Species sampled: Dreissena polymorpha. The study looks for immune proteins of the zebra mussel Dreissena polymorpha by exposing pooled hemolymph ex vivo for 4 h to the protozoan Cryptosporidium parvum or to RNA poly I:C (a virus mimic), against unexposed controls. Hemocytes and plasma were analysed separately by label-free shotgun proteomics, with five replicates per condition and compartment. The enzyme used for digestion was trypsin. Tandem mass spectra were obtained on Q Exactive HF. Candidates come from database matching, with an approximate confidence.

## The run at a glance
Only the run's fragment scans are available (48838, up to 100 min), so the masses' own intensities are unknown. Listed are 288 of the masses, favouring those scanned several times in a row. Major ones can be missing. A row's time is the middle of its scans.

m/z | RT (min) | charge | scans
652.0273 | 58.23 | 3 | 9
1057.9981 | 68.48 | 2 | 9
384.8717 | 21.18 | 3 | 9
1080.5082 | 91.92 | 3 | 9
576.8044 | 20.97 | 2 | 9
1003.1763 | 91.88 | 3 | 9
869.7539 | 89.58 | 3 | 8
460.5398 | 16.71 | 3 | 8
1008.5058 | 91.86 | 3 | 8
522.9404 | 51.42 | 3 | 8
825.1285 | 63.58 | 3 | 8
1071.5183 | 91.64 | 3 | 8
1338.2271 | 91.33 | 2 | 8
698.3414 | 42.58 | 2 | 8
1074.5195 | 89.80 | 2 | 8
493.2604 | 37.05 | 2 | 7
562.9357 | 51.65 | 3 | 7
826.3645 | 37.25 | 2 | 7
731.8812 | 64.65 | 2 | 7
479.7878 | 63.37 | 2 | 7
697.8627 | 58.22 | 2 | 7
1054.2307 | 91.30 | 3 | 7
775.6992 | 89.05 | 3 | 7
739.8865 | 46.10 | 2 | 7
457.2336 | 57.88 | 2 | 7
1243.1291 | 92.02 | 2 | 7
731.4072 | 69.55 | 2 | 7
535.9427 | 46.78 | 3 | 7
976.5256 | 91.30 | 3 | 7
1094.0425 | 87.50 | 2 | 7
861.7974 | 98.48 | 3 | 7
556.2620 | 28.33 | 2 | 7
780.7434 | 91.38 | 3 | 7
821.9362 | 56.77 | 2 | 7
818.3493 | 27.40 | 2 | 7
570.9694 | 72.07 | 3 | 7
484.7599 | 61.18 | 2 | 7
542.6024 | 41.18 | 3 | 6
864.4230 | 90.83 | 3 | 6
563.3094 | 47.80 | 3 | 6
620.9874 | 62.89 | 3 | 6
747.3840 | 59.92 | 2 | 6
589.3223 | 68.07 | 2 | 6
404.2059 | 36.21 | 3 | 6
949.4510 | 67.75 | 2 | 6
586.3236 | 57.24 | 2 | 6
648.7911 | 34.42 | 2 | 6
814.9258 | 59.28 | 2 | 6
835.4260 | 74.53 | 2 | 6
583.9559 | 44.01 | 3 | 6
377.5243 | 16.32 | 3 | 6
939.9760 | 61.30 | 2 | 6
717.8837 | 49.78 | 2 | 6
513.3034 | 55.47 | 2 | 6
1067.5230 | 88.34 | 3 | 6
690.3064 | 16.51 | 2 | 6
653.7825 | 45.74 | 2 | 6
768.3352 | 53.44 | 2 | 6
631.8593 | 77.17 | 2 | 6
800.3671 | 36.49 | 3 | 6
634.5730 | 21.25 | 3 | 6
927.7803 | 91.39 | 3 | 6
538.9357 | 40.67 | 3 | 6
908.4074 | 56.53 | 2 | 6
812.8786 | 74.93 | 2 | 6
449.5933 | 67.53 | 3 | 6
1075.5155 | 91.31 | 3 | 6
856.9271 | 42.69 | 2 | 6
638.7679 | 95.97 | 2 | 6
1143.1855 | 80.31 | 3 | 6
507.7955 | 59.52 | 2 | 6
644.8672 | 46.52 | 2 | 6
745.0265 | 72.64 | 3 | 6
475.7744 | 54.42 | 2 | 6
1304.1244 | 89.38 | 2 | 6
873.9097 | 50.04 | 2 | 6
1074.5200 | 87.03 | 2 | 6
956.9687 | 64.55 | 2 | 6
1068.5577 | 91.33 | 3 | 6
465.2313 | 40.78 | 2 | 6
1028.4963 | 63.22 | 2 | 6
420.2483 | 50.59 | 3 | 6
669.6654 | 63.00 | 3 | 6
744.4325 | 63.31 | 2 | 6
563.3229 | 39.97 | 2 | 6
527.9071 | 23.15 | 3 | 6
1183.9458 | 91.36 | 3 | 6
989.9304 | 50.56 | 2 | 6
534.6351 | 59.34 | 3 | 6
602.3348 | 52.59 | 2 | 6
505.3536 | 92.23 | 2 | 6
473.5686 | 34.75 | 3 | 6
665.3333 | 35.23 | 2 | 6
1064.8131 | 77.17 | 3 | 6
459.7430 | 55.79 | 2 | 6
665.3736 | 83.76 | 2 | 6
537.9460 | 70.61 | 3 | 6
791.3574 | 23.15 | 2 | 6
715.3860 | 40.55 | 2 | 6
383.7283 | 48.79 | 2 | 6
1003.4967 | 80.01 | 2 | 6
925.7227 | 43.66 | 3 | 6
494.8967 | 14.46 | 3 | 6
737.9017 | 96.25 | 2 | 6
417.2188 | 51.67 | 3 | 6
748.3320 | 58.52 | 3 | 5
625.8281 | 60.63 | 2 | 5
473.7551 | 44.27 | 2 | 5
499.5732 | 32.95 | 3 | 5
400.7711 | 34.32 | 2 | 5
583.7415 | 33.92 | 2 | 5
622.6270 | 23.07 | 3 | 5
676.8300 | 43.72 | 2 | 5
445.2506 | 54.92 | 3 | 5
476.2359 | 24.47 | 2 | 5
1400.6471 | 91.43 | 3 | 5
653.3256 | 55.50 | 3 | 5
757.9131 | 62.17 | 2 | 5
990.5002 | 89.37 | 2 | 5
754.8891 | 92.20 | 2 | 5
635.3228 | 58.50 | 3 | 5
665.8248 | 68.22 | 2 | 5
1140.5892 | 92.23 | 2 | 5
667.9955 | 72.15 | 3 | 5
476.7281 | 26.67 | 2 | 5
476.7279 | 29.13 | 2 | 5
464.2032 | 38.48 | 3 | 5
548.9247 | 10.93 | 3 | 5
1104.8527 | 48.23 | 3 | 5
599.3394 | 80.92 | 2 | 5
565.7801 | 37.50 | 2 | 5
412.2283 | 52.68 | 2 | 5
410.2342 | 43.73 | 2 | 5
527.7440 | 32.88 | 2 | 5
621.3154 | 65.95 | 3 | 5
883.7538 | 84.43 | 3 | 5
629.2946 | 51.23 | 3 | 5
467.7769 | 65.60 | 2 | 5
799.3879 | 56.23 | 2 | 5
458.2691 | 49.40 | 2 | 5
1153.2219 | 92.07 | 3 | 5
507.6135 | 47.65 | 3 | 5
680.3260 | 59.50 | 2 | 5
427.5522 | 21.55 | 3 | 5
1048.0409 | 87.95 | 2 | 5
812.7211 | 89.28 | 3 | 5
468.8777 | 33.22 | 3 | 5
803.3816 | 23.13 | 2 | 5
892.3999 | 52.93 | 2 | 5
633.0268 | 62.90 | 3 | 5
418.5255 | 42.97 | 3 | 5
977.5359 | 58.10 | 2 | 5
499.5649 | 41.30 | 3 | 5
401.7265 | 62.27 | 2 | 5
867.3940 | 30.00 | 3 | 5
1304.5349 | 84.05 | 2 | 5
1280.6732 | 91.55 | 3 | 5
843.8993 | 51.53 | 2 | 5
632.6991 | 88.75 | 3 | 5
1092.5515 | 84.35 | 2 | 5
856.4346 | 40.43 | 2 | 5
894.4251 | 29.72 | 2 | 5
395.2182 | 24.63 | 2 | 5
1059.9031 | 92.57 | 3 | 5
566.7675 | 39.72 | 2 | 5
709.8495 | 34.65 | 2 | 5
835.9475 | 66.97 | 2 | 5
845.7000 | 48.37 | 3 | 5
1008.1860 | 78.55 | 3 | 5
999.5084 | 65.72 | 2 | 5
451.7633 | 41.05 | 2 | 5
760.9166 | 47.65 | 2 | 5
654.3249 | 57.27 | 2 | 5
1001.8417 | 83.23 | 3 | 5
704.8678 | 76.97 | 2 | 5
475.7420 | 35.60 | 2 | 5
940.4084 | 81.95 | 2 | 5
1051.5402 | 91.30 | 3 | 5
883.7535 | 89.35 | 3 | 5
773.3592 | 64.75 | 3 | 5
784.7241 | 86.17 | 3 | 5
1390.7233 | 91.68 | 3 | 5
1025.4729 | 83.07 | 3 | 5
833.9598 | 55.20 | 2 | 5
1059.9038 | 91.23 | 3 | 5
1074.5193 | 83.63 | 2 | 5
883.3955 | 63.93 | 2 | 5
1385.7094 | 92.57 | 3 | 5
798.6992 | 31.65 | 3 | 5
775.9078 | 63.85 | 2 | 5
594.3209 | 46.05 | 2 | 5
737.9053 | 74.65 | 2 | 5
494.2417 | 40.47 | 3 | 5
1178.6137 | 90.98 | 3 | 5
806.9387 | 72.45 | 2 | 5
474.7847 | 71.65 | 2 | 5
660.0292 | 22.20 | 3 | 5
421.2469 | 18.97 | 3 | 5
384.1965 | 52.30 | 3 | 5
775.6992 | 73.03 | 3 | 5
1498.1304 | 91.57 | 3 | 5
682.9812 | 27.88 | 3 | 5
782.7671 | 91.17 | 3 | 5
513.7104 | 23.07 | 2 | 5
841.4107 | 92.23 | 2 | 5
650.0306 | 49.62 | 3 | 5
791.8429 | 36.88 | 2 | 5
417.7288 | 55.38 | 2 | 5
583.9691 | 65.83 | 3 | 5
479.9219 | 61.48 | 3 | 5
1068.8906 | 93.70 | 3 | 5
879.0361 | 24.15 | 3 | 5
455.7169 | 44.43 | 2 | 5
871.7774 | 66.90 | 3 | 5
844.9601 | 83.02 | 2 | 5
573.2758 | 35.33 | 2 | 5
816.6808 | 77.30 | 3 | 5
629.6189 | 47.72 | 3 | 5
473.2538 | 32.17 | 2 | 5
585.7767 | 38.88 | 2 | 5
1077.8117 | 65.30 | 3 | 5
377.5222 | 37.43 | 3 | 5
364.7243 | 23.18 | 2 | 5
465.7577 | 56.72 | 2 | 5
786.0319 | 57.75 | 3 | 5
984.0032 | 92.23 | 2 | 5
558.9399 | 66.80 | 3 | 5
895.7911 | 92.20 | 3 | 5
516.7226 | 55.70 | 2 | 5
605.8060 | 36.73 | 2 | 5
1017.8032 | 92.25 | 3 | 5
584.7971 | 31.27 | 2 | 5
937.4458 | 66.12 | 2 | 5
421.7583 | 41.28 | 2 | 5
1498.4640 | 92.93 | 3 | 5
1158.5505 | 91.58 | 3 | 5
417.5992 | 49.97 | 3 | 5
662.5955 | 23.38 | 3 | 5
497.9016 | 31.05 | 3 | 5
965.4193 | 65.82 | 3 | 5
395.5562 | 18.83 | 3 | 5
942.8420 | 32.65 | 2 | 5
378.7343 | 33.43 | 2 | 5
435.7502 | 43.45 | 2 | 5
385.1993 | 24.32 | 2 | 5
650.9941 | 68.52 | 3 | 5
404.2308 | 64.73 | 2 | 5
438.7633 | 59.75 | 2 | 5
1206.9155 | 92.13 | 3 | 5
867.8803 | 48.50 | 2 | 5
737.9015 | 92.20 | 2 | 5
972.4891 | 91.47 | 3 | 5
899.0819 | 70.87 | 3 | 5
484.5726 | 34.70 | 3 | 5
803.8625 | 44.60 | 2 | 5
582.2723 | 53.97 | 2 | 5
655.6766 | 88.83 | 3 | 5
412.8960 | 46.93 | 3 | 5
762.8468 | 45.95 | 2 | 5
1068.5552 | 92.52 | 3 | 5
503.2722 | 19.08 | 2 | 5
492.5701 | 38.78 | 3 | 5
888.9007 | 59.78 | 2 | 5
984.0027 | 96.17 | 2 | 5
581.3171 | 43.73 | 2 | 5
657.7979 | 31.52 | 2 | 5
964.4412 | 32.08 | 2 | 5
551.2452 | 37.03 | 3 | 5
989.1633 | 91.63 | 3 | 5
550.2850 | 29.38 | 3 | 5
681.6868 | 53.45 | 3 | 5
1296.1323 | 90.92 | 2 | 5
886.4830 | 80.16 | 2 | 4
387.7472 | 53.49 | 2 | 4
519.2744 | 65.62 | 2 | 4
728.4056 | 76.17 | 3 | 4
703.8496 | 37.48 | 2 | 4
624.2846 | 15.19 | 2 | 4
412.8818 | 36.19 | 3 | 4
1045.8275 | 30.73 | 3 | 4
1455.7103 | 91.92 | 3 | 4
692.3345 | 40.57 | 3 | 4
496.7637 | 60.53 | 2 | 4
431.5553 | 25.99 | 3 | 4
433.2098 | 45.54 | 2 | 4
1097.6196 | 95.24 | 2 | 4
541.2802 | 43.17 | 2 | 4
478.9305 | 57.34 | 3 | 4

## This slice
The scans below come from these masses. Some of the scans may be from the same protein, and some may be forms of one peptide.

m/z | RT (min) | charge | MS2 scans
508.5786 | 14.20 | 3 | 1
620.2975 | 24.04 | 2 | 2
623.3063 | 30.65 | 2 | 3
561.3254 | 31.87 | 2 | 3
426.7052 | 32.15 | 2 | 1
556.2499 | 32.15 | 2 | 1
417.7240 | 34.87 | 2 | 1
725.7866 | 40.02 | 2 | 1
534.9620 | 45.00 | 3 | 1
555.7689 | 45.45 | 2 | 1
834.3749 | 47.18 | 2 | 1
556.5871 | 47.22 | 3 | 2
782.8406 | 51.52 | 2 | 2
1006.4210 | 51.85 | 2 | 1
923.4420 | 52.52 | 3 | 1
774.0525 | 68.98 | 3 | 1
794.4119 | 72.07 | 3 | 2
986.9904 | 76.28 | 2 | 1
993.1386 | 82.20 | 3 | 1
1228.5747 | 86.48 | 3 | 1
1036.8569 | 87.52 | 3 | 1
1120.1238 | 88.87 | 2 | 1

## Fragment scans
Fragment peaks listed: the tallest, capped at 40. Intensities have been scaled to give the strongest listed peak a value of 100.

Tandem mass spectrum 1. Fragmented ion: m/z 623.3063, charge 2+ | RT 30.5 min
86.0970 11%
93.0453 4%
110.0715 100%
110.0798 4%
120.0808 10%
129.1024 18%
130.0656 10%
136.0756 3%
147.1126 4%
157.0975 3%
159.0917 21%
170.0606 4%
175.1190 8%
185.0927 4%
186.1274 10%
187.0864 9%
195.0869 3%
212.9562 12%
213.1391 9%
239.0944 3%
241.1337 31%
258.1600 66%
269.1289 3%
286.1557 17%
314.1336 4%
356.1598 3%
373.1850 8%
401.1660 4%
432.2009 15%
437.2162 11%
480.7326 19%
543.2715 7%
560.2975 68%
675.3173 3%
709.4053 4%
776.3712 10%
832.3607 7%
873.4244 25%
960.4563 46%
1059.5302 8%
Call: WVSPTDPC[+57.0215]RK - 0.99
Assignments: y_4+ (560.2975) | a_2+ (258.1600) | y_8+ (960.4563) | y_7+ (873.4244) | immonium W (159.0917) | y_8++ (480.7326) | y_1-H2O+ (129.1024) | b_2+ (286.1557) | y_7++ (437.2162) | y_6+ (776.3712) | b_3+ (373.1850) | y_9+ (1059.5302) | y_4-NH3+ (543.2715) | internal-SPTD (401.1660) | y_1+ (147.1126) | internal-SP (185.0927) | internal-PTD (314.1336) | y_5+ (675.3173) | internal-SP-CO (157.0975)

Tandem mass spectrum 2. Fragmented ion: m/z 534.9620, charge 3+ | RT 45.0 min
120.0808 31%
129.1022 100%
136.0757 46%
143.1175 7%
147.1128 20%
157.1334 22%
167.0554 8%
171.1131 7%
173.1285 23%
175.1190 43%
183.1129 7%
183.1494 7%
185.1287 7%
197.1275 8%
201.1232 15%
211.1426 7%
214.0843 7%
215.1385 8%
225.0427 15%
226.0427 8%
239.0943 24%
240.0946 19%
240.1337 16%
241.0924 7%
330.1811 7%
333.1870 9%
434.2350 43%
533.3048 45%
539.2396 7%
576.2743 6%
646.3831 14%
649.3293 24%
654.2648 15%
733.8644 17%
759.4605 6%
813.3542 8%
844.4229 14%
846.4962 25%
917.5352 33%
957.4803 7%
Call: IADEEKASLIVTGTR - 0.99
Assignments: y_5+ (533.3048) | y_4+ (434.2350) | y_1+ (175.1190) | y_9+ (917.5352) | y_8+ (846.4962) | a_2+ (157.1334) | y_6+ (646.3831) | y_3+ (333.1870) | b_2+ (185.1287) | b_9+ (957.4803) | y_7+ (759.4605)

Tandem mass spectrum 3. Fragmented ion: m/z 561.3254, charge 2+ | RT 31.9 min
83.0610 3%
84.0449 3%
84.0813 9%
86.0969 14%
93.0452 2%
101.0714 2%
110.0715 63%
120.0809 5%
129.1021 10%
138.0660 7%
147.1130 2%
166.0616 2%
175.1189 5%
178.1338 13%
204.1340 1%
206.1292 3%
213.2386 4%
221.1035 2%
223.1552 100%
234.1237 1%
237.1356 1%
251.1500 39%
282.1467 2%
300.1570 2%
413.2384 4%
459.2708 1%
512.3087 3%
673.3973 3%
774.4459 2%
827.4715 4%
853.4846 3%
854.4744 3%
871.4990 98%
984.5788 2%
Call: HIPTTIVQGR - 0.99
Assignments: a_2+ (223.1552) | y_8+ (871.4990) | immonium H (110.0715) | b_2+ (251.1500) | immonium L/I (86.0969) | y_1+ (175.1189) | internal-IPTT (413.2384) | y_8-H2O+ (853.4846) | y_8-NH3+ (854.4744) | y_6+ (673.3973) | internal-PTTIV (512.3087) | immonium Q-NH3 (84.0449) | internal-PTT (300.1570) | y_7+ (774.4459) | internal-PTT-H2O (282.1467) | y_9+ (984.5788) | immonium Q (101.0714) | y_4+ (459.2708)

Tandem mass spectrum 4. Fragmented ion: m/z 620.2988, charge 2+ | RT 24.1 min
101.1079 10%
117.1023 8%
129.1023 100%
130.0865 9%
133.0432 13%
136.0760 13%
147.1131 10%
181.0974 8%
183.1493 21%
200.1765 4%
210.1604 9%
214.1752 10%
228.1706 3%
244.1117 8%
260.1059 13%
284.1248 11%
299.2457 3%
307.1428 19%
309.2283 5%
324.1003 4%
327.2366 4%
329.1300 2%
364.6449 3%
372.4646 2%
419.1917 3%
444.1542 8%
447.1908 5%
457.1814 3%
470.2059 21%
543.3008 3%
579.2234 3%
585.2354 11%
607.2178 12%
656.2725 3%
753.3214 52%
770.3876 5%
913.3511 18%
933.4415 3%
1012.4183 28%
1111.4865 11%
Call: KVVC[+57.0215]PADYC[+57.0215]K - 0.99
Assignments: y_1-H2O+ (129.1023) | y_6+ (753.3214) | y_8+ (1012.4183) | y_3+ (470.2059) | y_2+ (307.1428) | y_7+ (913.3511) | immonium C(cam) (133.0432) | internal-VC[+57.0215] (260.1059) | immonium Y (136.0760) | internal-PADYC[+57.0215] (607.2178) | y_9+ (1111.4865) | internal-PAD (284.1248) | y_4+ (585.2354) | y_1+ (147.1131) | a_1+ (101.1079) | b_2-H2O+ (210.1604) | y_1-NH3+ (130.0865) | internal-C[+57.0215]PAD (444.1542) | b_7+ (770.3876) | b_3-H2O+ (309.2283) | internal-YC[+57.0215] (324.1003) | b_3+ (327.2366) | a_2+ (200.1765) | b_2+ (228.1706) | y_5+ (656.2725) | b_8+ (933.4415) | y_7++ (457.1814) | a_3+ (299.2457) | internal-C[+57.0215]PA (329.1300)

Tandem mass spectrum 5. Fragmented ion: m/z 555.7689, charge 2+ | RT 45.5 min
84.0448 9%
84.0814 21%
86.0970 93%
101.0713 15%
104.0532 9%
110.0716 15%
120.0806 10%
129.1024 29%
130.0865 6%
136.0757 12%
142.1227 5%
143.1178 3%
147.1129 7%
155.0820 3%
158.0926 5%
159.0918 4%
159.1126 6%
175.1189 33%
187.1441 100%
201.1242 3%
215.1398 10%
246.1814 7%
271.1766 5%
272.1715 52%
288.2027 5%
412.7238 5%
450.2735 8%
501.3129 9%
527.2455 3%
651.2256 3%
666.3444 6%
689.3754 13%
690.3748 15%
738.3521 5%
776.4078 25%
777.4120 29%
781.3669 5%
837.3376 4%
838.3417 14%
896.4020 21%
Call: TIDDTDGFVK - 0.99
Assignments: a_2+ (187.1441) | immonium L/I (86.0970) | y_1-H2O+ (129.1024) | y_8+ (896.4020) | immonium K-NH3 (84.0814) | b_2+ (215.1398) | immonium F (120.0806) | y_4+ (450.2735) | y_1+ (147.1129) | y_2+ (246.1814) | y_1-NH3+ (130.0865) | y_6+ (666.3444) | y_7+ (781.3669)

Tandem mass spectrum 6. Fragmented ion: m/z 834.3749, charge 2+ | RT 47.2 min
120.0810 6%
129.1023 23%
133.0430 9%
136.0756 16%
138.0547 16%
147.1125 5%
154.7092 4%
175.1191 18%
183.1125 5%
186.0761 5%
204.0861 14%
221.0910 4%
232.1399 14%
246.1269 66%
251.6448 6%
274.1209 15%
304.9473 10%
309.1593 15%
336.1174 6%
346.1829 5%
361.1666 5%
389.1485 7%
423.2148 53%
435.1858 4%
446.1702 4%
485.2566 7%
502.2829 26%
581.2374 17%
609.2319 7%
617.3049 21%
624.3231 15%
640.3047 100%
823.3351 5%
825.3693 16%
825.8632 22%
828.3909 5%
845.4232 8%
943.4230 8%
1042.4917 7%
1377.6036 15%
Call: C[+57.0215]IDGYVDLDDNRGR - 0.99
Assignments: y_11++ (640.3047) | a_2+ (246.1269) | y_7++ (423.2148) | y_4+ (502.2829) | p-NH3++ (825.8632) | y_5+ (617.3049) | y_1+ (175.1191) | a_5+ (581.2374) | immonium Y (136.0756) | p-H2O++ (825.3693) | b_2+ (274.1209) | y_12-NH3+ (1377.6036) | y_2+ (232.1399) | a_1+ (133.0430) | y_8-NH3+ (943.4230) | y_7+ (845.4232) | b_3+ (389.1485) | y_9-NH3+ (1042.4917) | y_4-NH3+ (485.2566) | b_5+ (609.2319) | internal-DGY (336.1174) | b_7+ (823.3351) | y_7-NH3+ (828.3909) | internal-DGYV (435.1858) | internal-GY (221.0910) | b_4+ (446.1702)

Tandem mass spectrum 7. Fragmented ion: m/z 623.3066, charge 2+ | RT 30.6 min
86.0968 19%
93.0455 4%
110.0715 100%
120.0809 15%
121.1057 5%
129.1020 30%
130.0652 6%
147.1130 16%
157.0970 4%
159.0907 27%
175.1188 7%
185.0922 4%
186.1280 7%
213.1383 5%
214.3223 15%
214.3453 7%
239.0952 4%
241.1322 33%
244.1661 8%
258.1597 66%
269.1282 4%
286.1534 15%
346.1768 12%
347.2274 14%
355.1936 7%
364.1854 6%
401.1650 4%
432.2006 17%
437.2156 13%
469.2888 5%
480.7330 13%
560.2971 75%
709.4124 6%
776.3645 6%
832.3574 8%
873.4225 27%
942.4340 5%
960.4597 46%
The same precursor as scan 1 and at about the same time. The peaks in common include that scan's b_2+, y_1+, y_4+, y_6+, y_7+, y_7++, y_8+ and y_8++.
Call: WVSPTDPC[+57.0215]RK - 0.99
Assignments: y_4+ (560.2971) | a_2+ (258.1597) | y_8+ (960.4597) | y_1-H2O+ (129.1020) | immonium W (159.0907) | y_7+ (873.4225) | y_1+ (147.1130) | b_2+ (286.1534) | y_8++ (480.7330) | y_7++ (437.2156) | y_6+ (776.3645) | y_8-H2O+ (942.4340) | internal-SPTD (401.1650) | internal-SP-CO (157.0970) | internal-SP (185.0922)

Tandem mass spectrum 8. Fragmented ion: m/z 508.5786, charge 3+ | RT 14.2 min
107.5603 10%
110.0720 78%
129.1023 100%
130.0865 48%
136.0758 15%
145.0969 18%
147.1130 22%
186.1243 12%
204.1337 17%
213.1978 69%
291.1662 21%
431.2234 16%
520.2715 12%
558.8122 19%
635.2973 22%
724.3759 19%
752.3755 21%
Call: ATYRPYHDGTASGK - 0.90
Assignments: y_1-H2O+ (129.1023) | immonium H (110.0720) | y_1-NH3+ (130.0865) | y_7+ (635.2973) | y_1+ (147.1130) | b_6+ (752.3755) | y_3+ (291.1662) | a_6+ (724.3759) | a_2+ (145.0969) | y_2+ (204.1337) | immonium Y (136.0758) | y_6+ (520.2715) | y_2-H2O+ (186.1243)

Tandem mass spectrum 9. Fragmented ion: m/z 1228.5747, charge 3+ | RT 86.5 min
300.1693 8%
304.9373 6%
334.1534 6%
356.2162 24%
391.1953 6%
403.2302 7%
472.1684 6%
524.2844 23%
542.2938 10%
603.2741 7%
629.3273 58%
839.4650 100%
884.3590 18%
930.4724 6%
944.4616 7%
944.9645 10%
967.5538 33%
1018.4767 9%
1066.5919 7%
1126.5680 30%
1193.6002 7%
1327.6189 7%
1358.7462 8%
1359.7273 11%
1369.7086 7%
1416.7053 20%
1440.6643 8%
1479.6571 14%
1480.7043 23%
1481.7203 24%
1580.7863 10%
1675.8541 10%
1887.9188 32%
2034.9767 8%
Call: ELLWFYQEGASYC[+57.0215]FPDAMDEYVKPIPEVER via the M+2 peak - 0.90
Assignments: y_7+ (839.4650) | y_5+ (629.3273) | y_8+ (967.5538) | y_16+ (1887.9188) | b_3+ (356.2162) | b_4-H2O+ (524.2844) | y_14+ (1675.8541) | b_4+ (542.2938) | y_16++ M+1 (944.9645) | internal-LW (300.1693) | y_11+ (1358.7462) | y_17+ (2034.9767) | y_16++ (944.4616) | y_3+ (403.2302) | internal-WF (334.1534)

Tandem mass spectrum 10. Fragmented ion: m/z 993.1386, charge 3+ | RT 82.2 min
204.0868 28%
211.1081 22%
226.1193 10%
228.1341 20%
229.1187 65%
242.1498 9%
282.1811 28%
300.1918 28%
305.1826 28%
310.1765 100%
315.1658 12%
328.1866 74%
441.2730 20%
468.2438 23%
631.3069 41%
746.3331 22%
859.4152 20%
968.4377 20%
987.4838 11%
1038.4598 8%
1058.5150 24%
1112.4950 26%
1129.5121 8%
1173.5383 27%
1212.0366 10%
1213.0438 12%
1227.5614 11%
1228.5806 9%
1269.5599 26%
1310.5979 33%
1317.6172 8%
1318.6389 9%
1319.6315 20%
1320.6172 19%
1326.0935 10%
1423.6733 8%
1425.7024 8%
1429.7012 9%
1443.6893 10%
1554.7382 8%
Call: [+42.0106]-VSVLNSIDTAHEDMIHDAQLDYYGTK - 0.99
Assignments: b_3-H2O+ (310.1765) | b_3+ (328.1866) | b_2+ (229.1187) | y_5+ (631.3069) | y_11+ (1310.5979) | y_3+ (305.1826) | a_3+ (300.1918) | y_10+ (1173.5383) | y_9+ (1058.5150) | y_4+ (468.2438) | y_6+ (746.3331) | b_2-H2O+ (211.1081) | internal-LN (228.1341) | y_7+ (859.4152) | y_16++ (968.4377) | b_4+ (441.2730) | internal-LNS (315.1658) | y_8+ (987.4838) | y_21++ (1212.0366) | internal-QL (242.1498) | b_14+ (1554.7382) | b_13+ (1423.6733)

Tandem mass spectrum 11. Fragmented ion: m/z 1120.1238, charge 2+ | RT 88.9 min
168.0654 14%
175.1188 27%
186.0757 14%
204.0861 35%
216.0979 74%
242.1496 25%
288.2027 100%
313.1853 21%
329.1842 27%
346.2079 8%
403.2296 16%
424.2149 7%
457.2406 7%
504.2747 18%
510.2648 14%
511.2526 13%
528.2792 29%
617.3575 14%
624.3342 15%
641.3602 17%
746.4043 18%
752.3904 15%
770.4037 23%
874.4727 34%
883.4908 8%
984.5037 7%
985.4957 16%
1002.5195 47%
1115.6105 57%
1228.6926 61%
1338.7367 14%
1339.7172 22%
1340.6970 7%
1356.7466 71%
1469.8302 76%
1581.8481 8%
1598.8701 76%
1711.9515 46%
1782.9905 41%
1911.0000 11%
Call: SQLQALEIQLLQQELTDLR - 0.99
Assignments: y_2+ (288.2027) | y_13+ (1598.8701) | y_12+ (1469.8302) | b_2+ (216.0979) | y_11+ (1356.7466) | y_10+ (1228.6926) | y_9+ (1115.6105) | y_8+ (1002.5195) | y_14+ (1711.9515) | y_15+ (1782.9905) | y_7+ (874.4727) | b_5+ (528.2792) | b_3+ (329.1842) | y_1+ (175.1188) | internal-QL (242.1496) | b_7+ (770.4037) | y_11-NH3+ (1339.7172) | internal-LQA (313.1853) | y_4+ (504.2747) | y_6+ (746.4043) | b_6+ (641.3602) | y_8-NH3+ (985.4957) | y_3+ (403.2296) | b_6-NH3+ (624.3342) | b_7-H2O+ (752.3904) | y_5+ (617.3575) | y_11-H2O+ (1338.7367) | b_5-H2O+ (510.2648) | b_5-NH3+ (511.2526) | y_13-NH3+ (1581.8481) | b_8+ (883.4908) | y_8-H2O+ (984.5037) | b_4+ (457.2406)

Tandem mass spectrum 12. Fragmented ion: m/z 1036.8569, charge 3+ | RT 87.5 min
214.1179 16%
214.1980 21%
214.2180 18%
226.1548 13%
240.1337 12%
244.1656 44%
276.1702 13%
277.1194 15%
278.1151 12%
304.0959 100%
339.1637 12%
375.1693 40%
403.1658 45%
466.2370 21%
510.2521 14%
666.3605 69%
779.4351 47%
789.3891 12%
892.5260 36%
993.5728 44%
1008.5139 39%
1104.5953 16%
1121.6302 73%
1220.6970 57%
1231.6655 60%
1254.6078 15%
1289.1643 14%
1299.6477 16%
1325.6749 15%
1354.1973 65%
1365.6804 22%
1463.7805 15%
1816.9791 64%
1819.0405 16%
Call: [+42.0106]-M[+15.9949]NVEDSGPEFKPKEEIVQTLLSLGFSR - 0.90
Assignments: b_2+ (304.0959) | y_10+ (1121.6302) | y_6+ (666.3605) | y_22++ (1231.6655) | y_11+ (1220.6970) | y_7+ (779.4351) | b_3+ (403.1658) | y_9+ (993.5728) | a_3+ (375.1693) | y_8+ (892.5260) | y_4+ (466.2370) | y_10-NH3+ (1104.5953) | internal-NV (214.1179) | internal-EF (277.1194) | y_23++ (1289.1643) | internal-FK (276.1702) | internal-KP (226.1548) | b_3-CH4SO+ (339.1637)

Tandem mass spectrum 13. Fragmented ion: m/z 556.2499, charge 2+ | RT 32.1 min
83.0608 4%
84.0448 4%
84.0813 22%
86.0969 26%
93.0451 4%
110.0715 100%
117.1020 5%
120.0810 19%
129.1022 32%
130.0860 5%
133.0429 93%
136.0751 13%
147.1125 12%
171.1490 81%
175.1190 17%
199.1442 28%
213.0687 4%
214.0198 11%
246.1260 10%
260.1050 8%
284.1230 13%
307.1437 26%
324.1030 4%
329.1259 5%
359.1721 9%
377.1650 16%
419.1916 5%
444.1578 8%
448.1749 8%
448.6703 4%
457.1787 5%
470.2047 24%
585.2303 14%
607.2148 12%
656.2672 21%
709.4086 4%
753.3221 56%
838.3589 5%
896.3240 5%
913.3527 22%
Against scan 4, the neutral mass is about 128.10 Da lighter. Shared peaks include scan 4's y_1+, y_2+, y_3+, y_4+, y_5+, y_6+, y_7+ and y_7++. Moved by the same mass: scan 4's b_3+ to 199.1442 (b_2+ here).
Call: VVC[+57.0215]PADYC[+57.0215]K - 0.99
Assignments: immonium C(cam) (133.0429) | a_2+ (171.1490) | y_6+ (753.3221) | y_1-H2O+ (129.1022) | b_2+ (199.1442) | y_2+ (307.1437) | y_3+ (470.2047) | immonium K-NH3 (84.0813) | y_7+ (913.3527) | y_5+ (656.2672) | y_6++ (377.1650) | y_4+ (585.2303) | internal-PAD (284.1230) | immonium Y (136.0751) | y_1+ (147.1125) | internal-PADYC[+57.0215] (607.2148) | b_3+ (359.1721) | internal-VC[+57.0215] (260.1050) | y_7-H2O++ (448.1749) | y_7++ (457.1787) | y_1-NH3+ (130.0860) | y_7-NH3+ (896.3240) | internal-C[+57.0215]PA (329.1259) | internal-YC[+57.0215] (324.1030) | y_7-NH3++ (448.6703)

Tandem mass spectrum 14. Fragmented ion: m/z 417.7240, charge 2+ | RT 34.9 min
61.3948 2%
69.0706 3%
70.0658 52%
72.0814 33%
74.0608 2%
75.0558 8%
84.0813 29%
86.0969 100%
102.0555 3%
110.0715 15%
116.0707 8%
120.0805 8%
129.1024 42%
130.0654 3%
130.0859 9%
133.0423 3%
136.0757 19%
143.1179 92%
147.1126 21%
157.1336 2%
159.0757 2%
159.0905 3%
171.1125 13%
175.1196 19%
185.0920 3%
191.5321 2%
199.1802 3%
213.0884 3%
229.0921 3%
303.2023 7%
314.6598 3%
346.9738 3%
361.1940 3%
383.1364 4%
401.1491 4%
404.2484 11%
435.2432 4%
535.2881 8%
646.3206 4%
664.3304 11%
Call: GIEMTGVK - 0.99
Assignments: immonium L/I (86.0969) | a_2+ (143.1179) | y_1-H2O+ (129.1024) | immonium V (72.0814) | immonium K-NH3 (84.0813) | y_1+ (147.1126) | b_2+ (171.1125) | y_6+ (664.3304) | y_4+ (404.2484) | y_1-NH3+ (130.0859) | y_5+ (535.2881) | y_3+ (303.2023) | y_6-H2O+ (646.3206) | immonium E (102.0555) | immonium T (74.0608) | internal-TG (159.0757)

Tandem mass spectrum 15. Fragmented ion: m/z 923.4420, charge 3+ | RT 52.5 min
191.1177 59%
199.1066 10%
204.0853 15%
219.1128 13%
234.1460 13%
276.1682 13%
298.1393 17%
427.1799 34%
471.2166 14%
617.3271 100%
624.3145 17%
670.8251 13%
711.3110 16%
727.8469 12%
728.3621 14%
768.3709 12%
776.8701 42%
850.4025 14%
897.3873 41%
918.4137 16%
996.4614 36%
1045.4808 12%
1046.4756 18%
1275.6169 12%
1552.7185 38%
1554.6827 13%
Call: AFPEAEFHWVPDAGHSNKEPGTQSK via the M+2 peak - 0.90
Assignments: y_6+ (617.3271) | a_2+ (191.1177) | y_15++ (776.8701) | y_15+ (1552.7185) | internal-PEAE (427.1799) | internal-PEA (298.1393) | internal-PEAEFH (711.3110) | y_7-H2O+ (728.3621) | internal-FHW (471.2166) | y_2+ (234.1460) | b_14+ (1554.6827) | y_13++ (670.8251) | b_2+ (219.1128) | y_15-NH3++ (768.3709)

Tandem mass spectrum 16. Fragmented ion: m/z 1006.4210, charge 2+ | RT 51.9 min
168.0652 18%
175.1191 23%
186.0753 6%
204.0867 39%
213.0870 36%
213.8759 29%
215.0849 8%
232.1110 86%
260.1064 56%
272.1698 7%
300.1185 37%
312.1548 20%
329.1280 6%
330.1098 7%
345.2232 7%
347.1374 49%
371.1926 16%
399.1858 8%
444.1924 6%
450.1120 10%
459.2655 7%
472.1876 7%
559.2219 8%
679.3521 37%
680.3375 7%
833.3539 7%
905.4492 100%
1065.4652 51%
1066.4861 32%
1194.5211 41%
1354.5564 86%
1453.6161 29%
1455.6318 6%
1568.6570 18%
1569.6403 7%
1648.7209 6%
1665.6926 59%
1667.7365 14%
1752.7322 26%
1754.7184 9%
Call: C[+57.0215]VSPDVC[+57.0215]EC[+57.0215]PEGYNGLR - 0.99
Assignments: y_8+ (905.4492) | y_11+ (1354.5564) | a_2+ (232.1110) | y_14+ (1665.6926) | b_2+ (260.1064) | y_9+ (1065.4652) | b_3+ (347.1374) | y_10+ (1194.5211) | internal-SPD (300.1185) | y_6+ (679.3521) | internal-PD (213.0870) | y_12+ (1453.6161) | y_15+ (1752.7322) | y_1+ (175.1191) | internal-PDV (312.1548) | y_13+ (1568.6570) | internal-C[+57.0215]EC[+57.0215] (450.1120) | b_5+ (559.2219) | internal-VSPD (399.1858) | y_3+ (345.2232) | y_4+ (459.2655) | y_14++ (833.3539) | internal-PDVC[+57.0215] (472.1876) | b_4+ (444.1924) | b_3-H2O+ (329.1280)

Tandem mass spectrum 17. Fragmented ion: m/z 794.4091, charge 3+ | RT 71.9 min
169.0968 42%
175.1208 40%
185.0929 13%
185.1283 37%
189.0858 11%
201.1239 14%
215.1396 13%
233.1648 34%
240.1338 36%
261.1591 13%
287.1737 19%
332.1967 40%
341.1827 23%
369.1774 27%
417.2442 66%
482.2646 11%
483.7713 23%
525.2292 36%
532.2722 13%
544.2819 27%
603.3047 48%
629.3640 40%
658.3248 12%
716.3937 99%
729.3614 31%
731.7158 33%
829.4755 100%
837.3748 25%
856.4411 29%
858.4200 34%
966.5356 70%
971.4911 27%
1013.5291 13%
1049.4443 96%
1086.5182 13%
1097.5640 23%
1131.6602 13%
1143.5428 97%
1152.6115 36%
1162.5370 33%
Call: STPAAELKDNTTWHLIADIER - 0.99
Assignments: y_7+ (829.4755) | y_6+ (716.3937) | y_8+ (966.5356) | y_3+ (417.2442) | y_5+ (603.3047) | y_1+ (175.1208) | y_9+ (1152.6115) | internal-PAA (240.1338) | y_19+++ (731.7158) | y_14++ (856.4411) | internal-PAAE (369.1774) | internal-TPAA (341.1827) | y_8++ (483.7713) | y_4+ (532.2722) | b_2+ (189.0858)

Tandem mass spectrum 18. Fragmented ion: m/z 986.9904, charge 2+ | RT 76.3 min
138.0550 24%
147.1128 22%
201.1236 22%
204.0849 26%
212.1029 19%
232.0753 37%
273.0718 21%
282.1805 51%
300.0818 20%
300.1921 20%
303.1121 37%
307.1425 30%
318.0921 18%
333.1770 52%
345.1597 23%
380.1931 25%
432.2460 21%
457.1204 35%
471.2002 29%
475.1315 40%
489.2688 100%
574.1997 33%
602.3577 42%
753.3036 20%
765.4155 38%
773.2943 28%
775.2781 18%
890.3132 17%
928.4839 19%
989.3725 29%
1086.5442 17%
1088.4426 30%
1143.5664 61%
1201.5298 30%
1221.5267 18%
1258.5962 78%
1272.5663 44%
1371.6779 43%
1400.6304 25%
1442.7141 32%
Call: LSVAC[+57.0215]AIDGGTYYIGVGEK - 0.99
Assignments: y_5+ (489.2688) | y_12+ (1258.5962) | y_11+ (1143.5664) | y_3+ (333.1770) | b_3-H2O+ (282.1805) | y_13+ (1371.6779) | y_6+ (602.3577) | y_7+ (765.4155) | internal-AC[+57.0215] (232.0753) | internal-AC[+57.0215]A (303.1121) | y_14+ (1442.7141) | internal-C[+57.0215]AI (345.1597) | y_1+ (147.1128) | b_2+ (201.1236) | y_4+ (432.2460) | b_3+ (300.1921) | y_8+ (928.4839) | y_10+ (1086.5442)

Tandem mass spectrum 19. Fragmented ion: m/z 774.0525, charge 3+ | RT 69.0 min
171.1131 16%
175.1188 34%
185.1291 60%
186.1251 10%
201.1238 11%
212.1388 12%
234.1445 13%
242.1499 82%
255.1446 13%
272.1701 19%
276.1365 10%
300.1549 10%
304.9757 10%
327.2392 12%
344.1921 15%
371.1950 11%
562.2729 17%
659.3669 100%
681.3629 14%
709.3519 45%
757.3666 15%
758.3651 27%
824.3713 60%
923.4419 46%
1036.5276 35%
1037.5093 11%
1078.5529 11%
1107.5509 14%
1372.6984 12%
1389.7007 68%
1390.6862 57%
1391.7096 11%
Call: AIGLEGDM[+15.9949]KPGQAIVDFAEQSK - 0.90
Assignments: b_3+ (242.1499) | y_13+ (1389.7007) | y_7+ (824.3713) | b_2+ (185.1291) | y_8+ (923.4419) | y_6+ (709.3519) | y_9+ (1036.5276) | y_5+ (562.2729) | internal-IG (171.1131) | y_3-H2O+ (344.1921) | y_10+ (1107.5509) | y_2+ (234.1445) | internal-GLE (300.1549) | internal-M[+15.9949]K (276.1365)

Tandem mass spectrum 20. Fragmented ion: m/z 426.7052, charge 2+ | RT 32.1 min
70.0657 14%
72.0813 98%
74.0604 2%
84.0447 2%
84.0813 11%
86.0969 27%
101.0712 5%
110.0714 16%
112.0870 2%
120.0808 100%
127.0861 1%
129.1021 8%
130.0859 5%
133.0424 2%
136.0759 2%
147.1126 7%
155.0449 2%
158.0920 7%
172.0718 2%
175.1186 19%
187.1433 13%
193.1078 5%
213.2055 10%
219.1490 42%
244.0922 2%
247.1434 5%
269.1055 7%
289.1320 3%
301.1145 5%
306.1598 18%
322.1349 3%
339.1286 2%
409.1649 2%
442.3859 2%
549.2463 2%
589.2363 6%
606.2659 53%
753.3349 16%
Call: VFGNEMR - 0.99
Assignments: immonium F (120.0808) | immonium V (72.0813) | y_5+ (606.2659) | a_2+ (219.1490) | y_1+ (175.1186) | y_2+ (306.1598) | y_6+ (753.3349) | y_1-NH3+ (158.0920) | y_5-NH3+ (589.2363) | b_2+ (247.1434) | internal-GNE (301.1145) | y_2-NH3+ (289.1320) | immonium R-NH3 (112.0870) | immonium E-H2O (84.0447) | y_4+ (549.2463) | internal-GN (172.0718) | internal-NE (244.0922)

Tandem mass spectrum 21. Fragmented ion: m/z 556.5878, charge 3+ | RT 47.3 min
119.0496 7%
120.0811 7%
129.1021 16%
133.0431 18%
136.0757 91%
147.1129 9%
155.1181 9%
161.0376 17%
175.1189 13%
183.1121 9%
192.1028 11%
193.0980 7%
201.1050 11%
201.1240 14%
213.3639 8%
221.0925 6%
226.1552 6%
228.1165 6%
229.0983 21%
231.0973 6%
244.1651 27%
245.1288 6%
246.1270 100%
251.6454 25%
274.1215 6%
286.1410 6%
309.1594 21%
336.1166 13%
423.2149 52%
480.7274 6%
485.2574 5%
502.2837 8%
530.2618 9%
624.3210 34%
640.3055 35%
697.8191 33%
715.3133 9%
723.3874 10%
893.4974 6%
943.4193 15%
The same neutral mass as scan 6, at another charge and at about the same time. Shared peaks include scan 6's b_2+, y_1+, y_4+, y_7++ and y_11++.
Call: C[+57.0215]IDGYVDLDDNRGR - 0.99
Assignments: a_2+ (246.1270) | immonium Y (136.0757) | y_7++ (423.2149) | y_11++ (640.3055) | y_12++ (697.8191) | y_4++ (251.6454) | y_5++ (309.1594) | a_1+ (133.0431) | y_8-NH3+ (943.4193) | internal-DGY (336.1166) | y_1+ (175.1189) | y_9++ (530.2618) | y_6-NH3+ (715.3133) | y_4+ (502.2837) | internal-GY-CO (193.0980) | internal-GY (221.0925) | b_2+ (274.1215) | internal-IDG (286.1410) | y_8++ (480.7274) | y_4-NH3+ (485.2574)

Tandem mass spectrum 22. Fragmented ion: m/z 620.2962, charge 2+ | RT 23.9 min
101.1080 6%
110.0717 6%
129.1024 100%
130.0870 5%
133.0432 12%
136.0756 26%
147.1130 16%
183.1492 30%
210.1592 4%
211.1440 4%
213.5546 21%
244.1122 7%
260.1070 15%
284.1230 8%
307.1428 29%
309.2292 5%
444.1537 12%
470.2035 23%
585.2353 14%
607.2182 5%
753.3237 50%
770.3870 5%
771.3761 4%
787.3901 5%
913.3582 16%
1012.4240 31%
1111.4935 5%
Same precursor as scan 4 and at about the same time. Shared peaks include scan 4's y_1+, y_2+, y_3+, y_4+, y_6+, y_7+, y_8+ and y_9+.
Call: KVVC[+57.0215]PADYC[+57.0215]K - 0.99
Assignments: y_1-H2O+ (129.1024) | y_6+ (753.3237) | y_8+ (1012.4240) | y_2+ (307.1428) | immonium Y (136.0756) | y_3+ (470.2035) | y_7+ (913.3582) | y_1+ (147.1130) | internal-VC[+57.0215] (260.1070) | y_4+ (585.2353) | internal-C[+57.0215]PAD (444.1537) | immonium C(cam) (133.0432) | internal-PAD (284.1230) | a_1+ (101.1080) | internal-PADYC[+57.0215] (607.2182) | y_9+ (1111.4935) | b_7+ (770.3870) | y_1-NH3+ (130.0870) | b_3-H2O+ (309.2292) | b_2-NH3+ (211.1440) | b_2-H2O+ (210.1592)

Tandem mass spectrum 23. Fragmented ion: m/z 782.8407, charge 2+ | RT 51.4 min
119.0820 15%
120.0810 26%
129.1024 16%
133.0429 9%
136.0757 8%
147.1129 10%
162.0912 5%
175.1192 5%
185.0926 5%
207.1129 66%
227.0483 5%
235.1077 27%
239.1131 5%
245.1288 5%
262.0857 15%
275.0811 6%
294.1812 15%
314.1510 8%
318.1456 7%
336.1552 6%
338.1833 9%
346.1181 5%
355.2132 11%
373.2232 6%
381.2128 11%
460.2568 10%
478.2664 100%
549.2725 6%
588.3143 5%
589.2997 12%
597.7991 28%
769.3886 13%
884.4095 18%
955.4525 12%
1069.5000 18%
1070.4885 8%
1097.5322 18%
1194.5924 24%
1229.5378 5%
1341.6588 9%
Call: SFTC[+57.0215]NADYQPSFK - 0.99
Assignments: y_4+ (478.2664) | a_2+ (207.1129) | b_2+ (235.1077) | immonium F (120.0810) | y_9+ (1069.5000) | y_7+ (884.4095) | y_1-H2O+ (129.1024) | y_2+ (294.1812) | internal-TC[+57.0215] (262.0857) | y_6+ (769.3886) | y_8+ (955.4525) | y_5-NH3+ (589.2997) | y_3+ (381.2128) | y_4-H2O+ (460.2568) | y_1+ (147.1129) | immonium C(cam) (133.0429) | immonium Y (136.0757) | b_3-H2O+ (318.1456) | b_3+ (336.1552) | internal-C[+57.0215]N (275.0811) | internal-PS (185.0926) | y_5-H2O+ (588.3143) | internal-C[+57.0215]NA (346.1181)

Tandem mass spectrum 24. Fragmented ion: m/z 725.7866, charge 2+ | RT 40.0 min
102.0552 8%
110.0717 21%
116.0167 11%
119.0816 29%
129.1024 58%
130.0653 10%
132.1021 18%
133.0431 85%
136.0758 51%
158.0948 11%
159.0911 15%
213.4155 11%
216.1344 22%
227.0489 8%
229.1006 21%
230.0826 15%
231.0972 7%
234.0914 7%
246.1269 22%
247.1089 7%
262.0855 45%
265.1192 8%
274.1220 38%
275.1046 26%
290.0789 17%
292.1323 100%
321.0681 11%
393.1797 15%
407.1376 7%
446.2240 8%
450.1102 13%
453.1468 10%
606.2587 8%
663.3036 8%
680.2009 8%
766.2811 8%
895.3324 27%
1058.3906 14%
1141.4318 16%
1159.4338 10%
Call: SKTEC[+57.0215]C[+57.0215]EYTC[+57.0215]L - 0.99
Assignments: y_2+ (292.1323) | immonium C(cam) (133.0431) | immonium Y (136.0758) | y_2-H2O+ (274.1220) | b_7+ (895.3324) | b_2+ (216.1344) | y_1+ (132.1021) | b_9-H2O+ (1141.4318) | y_3+ (393.1797) | b_8+ (1058.3906) | internal-EC[+57.0215]C[+57.0215] (450.1102) | b_9+ (1159.4338) | internal-C[+57.0215]EY (453.1468) | immonium E (102.0552) | b_6+ (766.2811) | b_5+ (606.2587) | b_4+ (446.2240)

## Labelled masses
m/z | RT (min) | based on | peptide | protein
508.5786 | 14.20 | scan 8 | ATYRPYHDGTASGK | Uncharacterized protein (A0A9D4FQL9)
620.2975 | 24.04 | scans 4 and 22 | KVVC[+57.0215]PADYC[+57.0215]K | Uncharacterized protein (A0A9D4FQL9)
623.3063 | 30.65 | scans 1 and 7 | WVSPTDPC[+57.0215]RK | VWFC domain-containing protein (A0A9D4LSH1)
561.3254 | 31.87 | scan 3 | HIPTTIVQGR | Proline iminopeptidase (A0A9D4HFD0)
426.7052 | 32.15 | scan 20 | VFGNEMR | Uncharacterized protein (A0A9D4CVF5)
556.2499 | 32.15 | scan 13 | VVC[+57.0215]PADYC[+57.0215]K | Uncharacterized protein (A0A9D4FQL9)
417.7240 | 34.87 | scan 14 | GIEMTGVK | Dihydrolipoyl dehydrogenase (A0A9D4GJK4)
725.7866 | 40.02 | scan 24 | SKTEC[+57.0215]C[+57.0215]EYTC[+57.0215]L | VWFC domain-containing protein (A0A9D4LSH1)
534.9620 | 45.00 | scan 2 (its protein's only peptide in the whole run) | IADEEKASLIVTGTR | UspA domain-containing protein (A0A9D4JLN6) (rests on one peptide)
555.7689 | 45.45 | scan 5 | TIDDTDGFVK | Dihydrolipoyl dehydrogenase (A0A9D4GJK4)
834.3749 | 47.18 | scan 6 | C[+57.0215]IDGYVDLDDNRGR | Uncharacterized protein (A0A9D4FQL9)
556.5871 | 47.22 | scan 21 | C[+57.0215]IDGYVDLDDNRGR | Uncharacterized protein (A0A9D4FQL9)
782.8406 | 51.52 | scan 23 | SFTC[+57.0215]NADYQPSFK | Uncharacterized protein (A0A9D4FQL9)
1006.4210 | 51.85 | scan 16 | C[+57.0215]VSPDVC[+57.0215]EC[+57.0215]PEGYNGLR | Uncharacterized protein (A0A9D4FQL9)
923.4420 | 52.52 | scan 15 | AFPEAEFHWVPDAGHSNKEPGTQSK via the M+2 peak | Proline iminopeptidase (A0A9D4HFD0)
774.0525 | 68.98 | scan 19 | AIGLEGDM[+15.9949]KPGQAIVDFAEQSK | UspA domain-containing protein (A0A9D4GNI9)
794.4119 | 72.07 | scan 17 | STPAAELKDNTTWHLIADIER | Proline iminopeptidase (A0A9D4HFD0)
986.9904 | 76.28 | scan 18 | LSVAC[+57.0215]AIDGGTYYIGVGEK | VWFC domain-containing protein (A0A9D4LSH1)
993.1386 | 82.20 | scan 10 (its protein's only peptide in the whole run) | [+42.0106]-VSVLNSIDTAHEDMIHDAQLDYYGTK | Protein SEC13 homolog (A0A9D4MIZ0) (rests on one peptide)
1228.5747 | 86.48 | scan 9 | ELLWFYQEGASYC[+57.0215]FPDAMDEYVKPIPEVER via the M+2 peak | Proline iminopeptidase (A0A9D4HFD0)
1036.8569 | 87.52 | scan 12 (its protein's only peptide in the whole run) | [+42.0106]-M[+15.9949]NVEDSGPEFKPKEEIVQTLLSLGFSR | peptidyl-tRNA hydrolase (A0A9D4SBK1) (rests on one peptide)
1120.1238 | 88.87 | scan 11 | SQLQALEIQLLQQELTDLR | Uncharacterized protein (A0A9D4K1J1)

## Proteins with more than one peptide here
- Scans 1, 7, 18 and 24: 3 peptides of VWFC domain-containing protein (DPMN_025945, A0A9D4LSH1). These scans cover residues 25-53 and 83-93 of its 95 residues.
- Scans 3, 9, 15 and 17: 4 peptides of Proline iminopeptidase (DPMN_057837, A0A9D4HFD0). These scans cover residues 104-124, 172-201, 285-294 and 310-334 of its 345 residues.
- Scans 4, 6, 8, 13, 16, 21, 22 and 23: 6 peptides of Uncharacterized protein (DPMN_153821, A0A9D4FQL9). These scans cover residues 31-44, 219-232, 248-264, 408-420 and 541-550 of its 873 residues.
- Scans 5 and 14: 2 peptides of Dihydrolipoyl dehydrogenase (DPMN_117738, A0A9D4GJK4). These scans cover residues 108-115 and 428-437 of its 506 residues.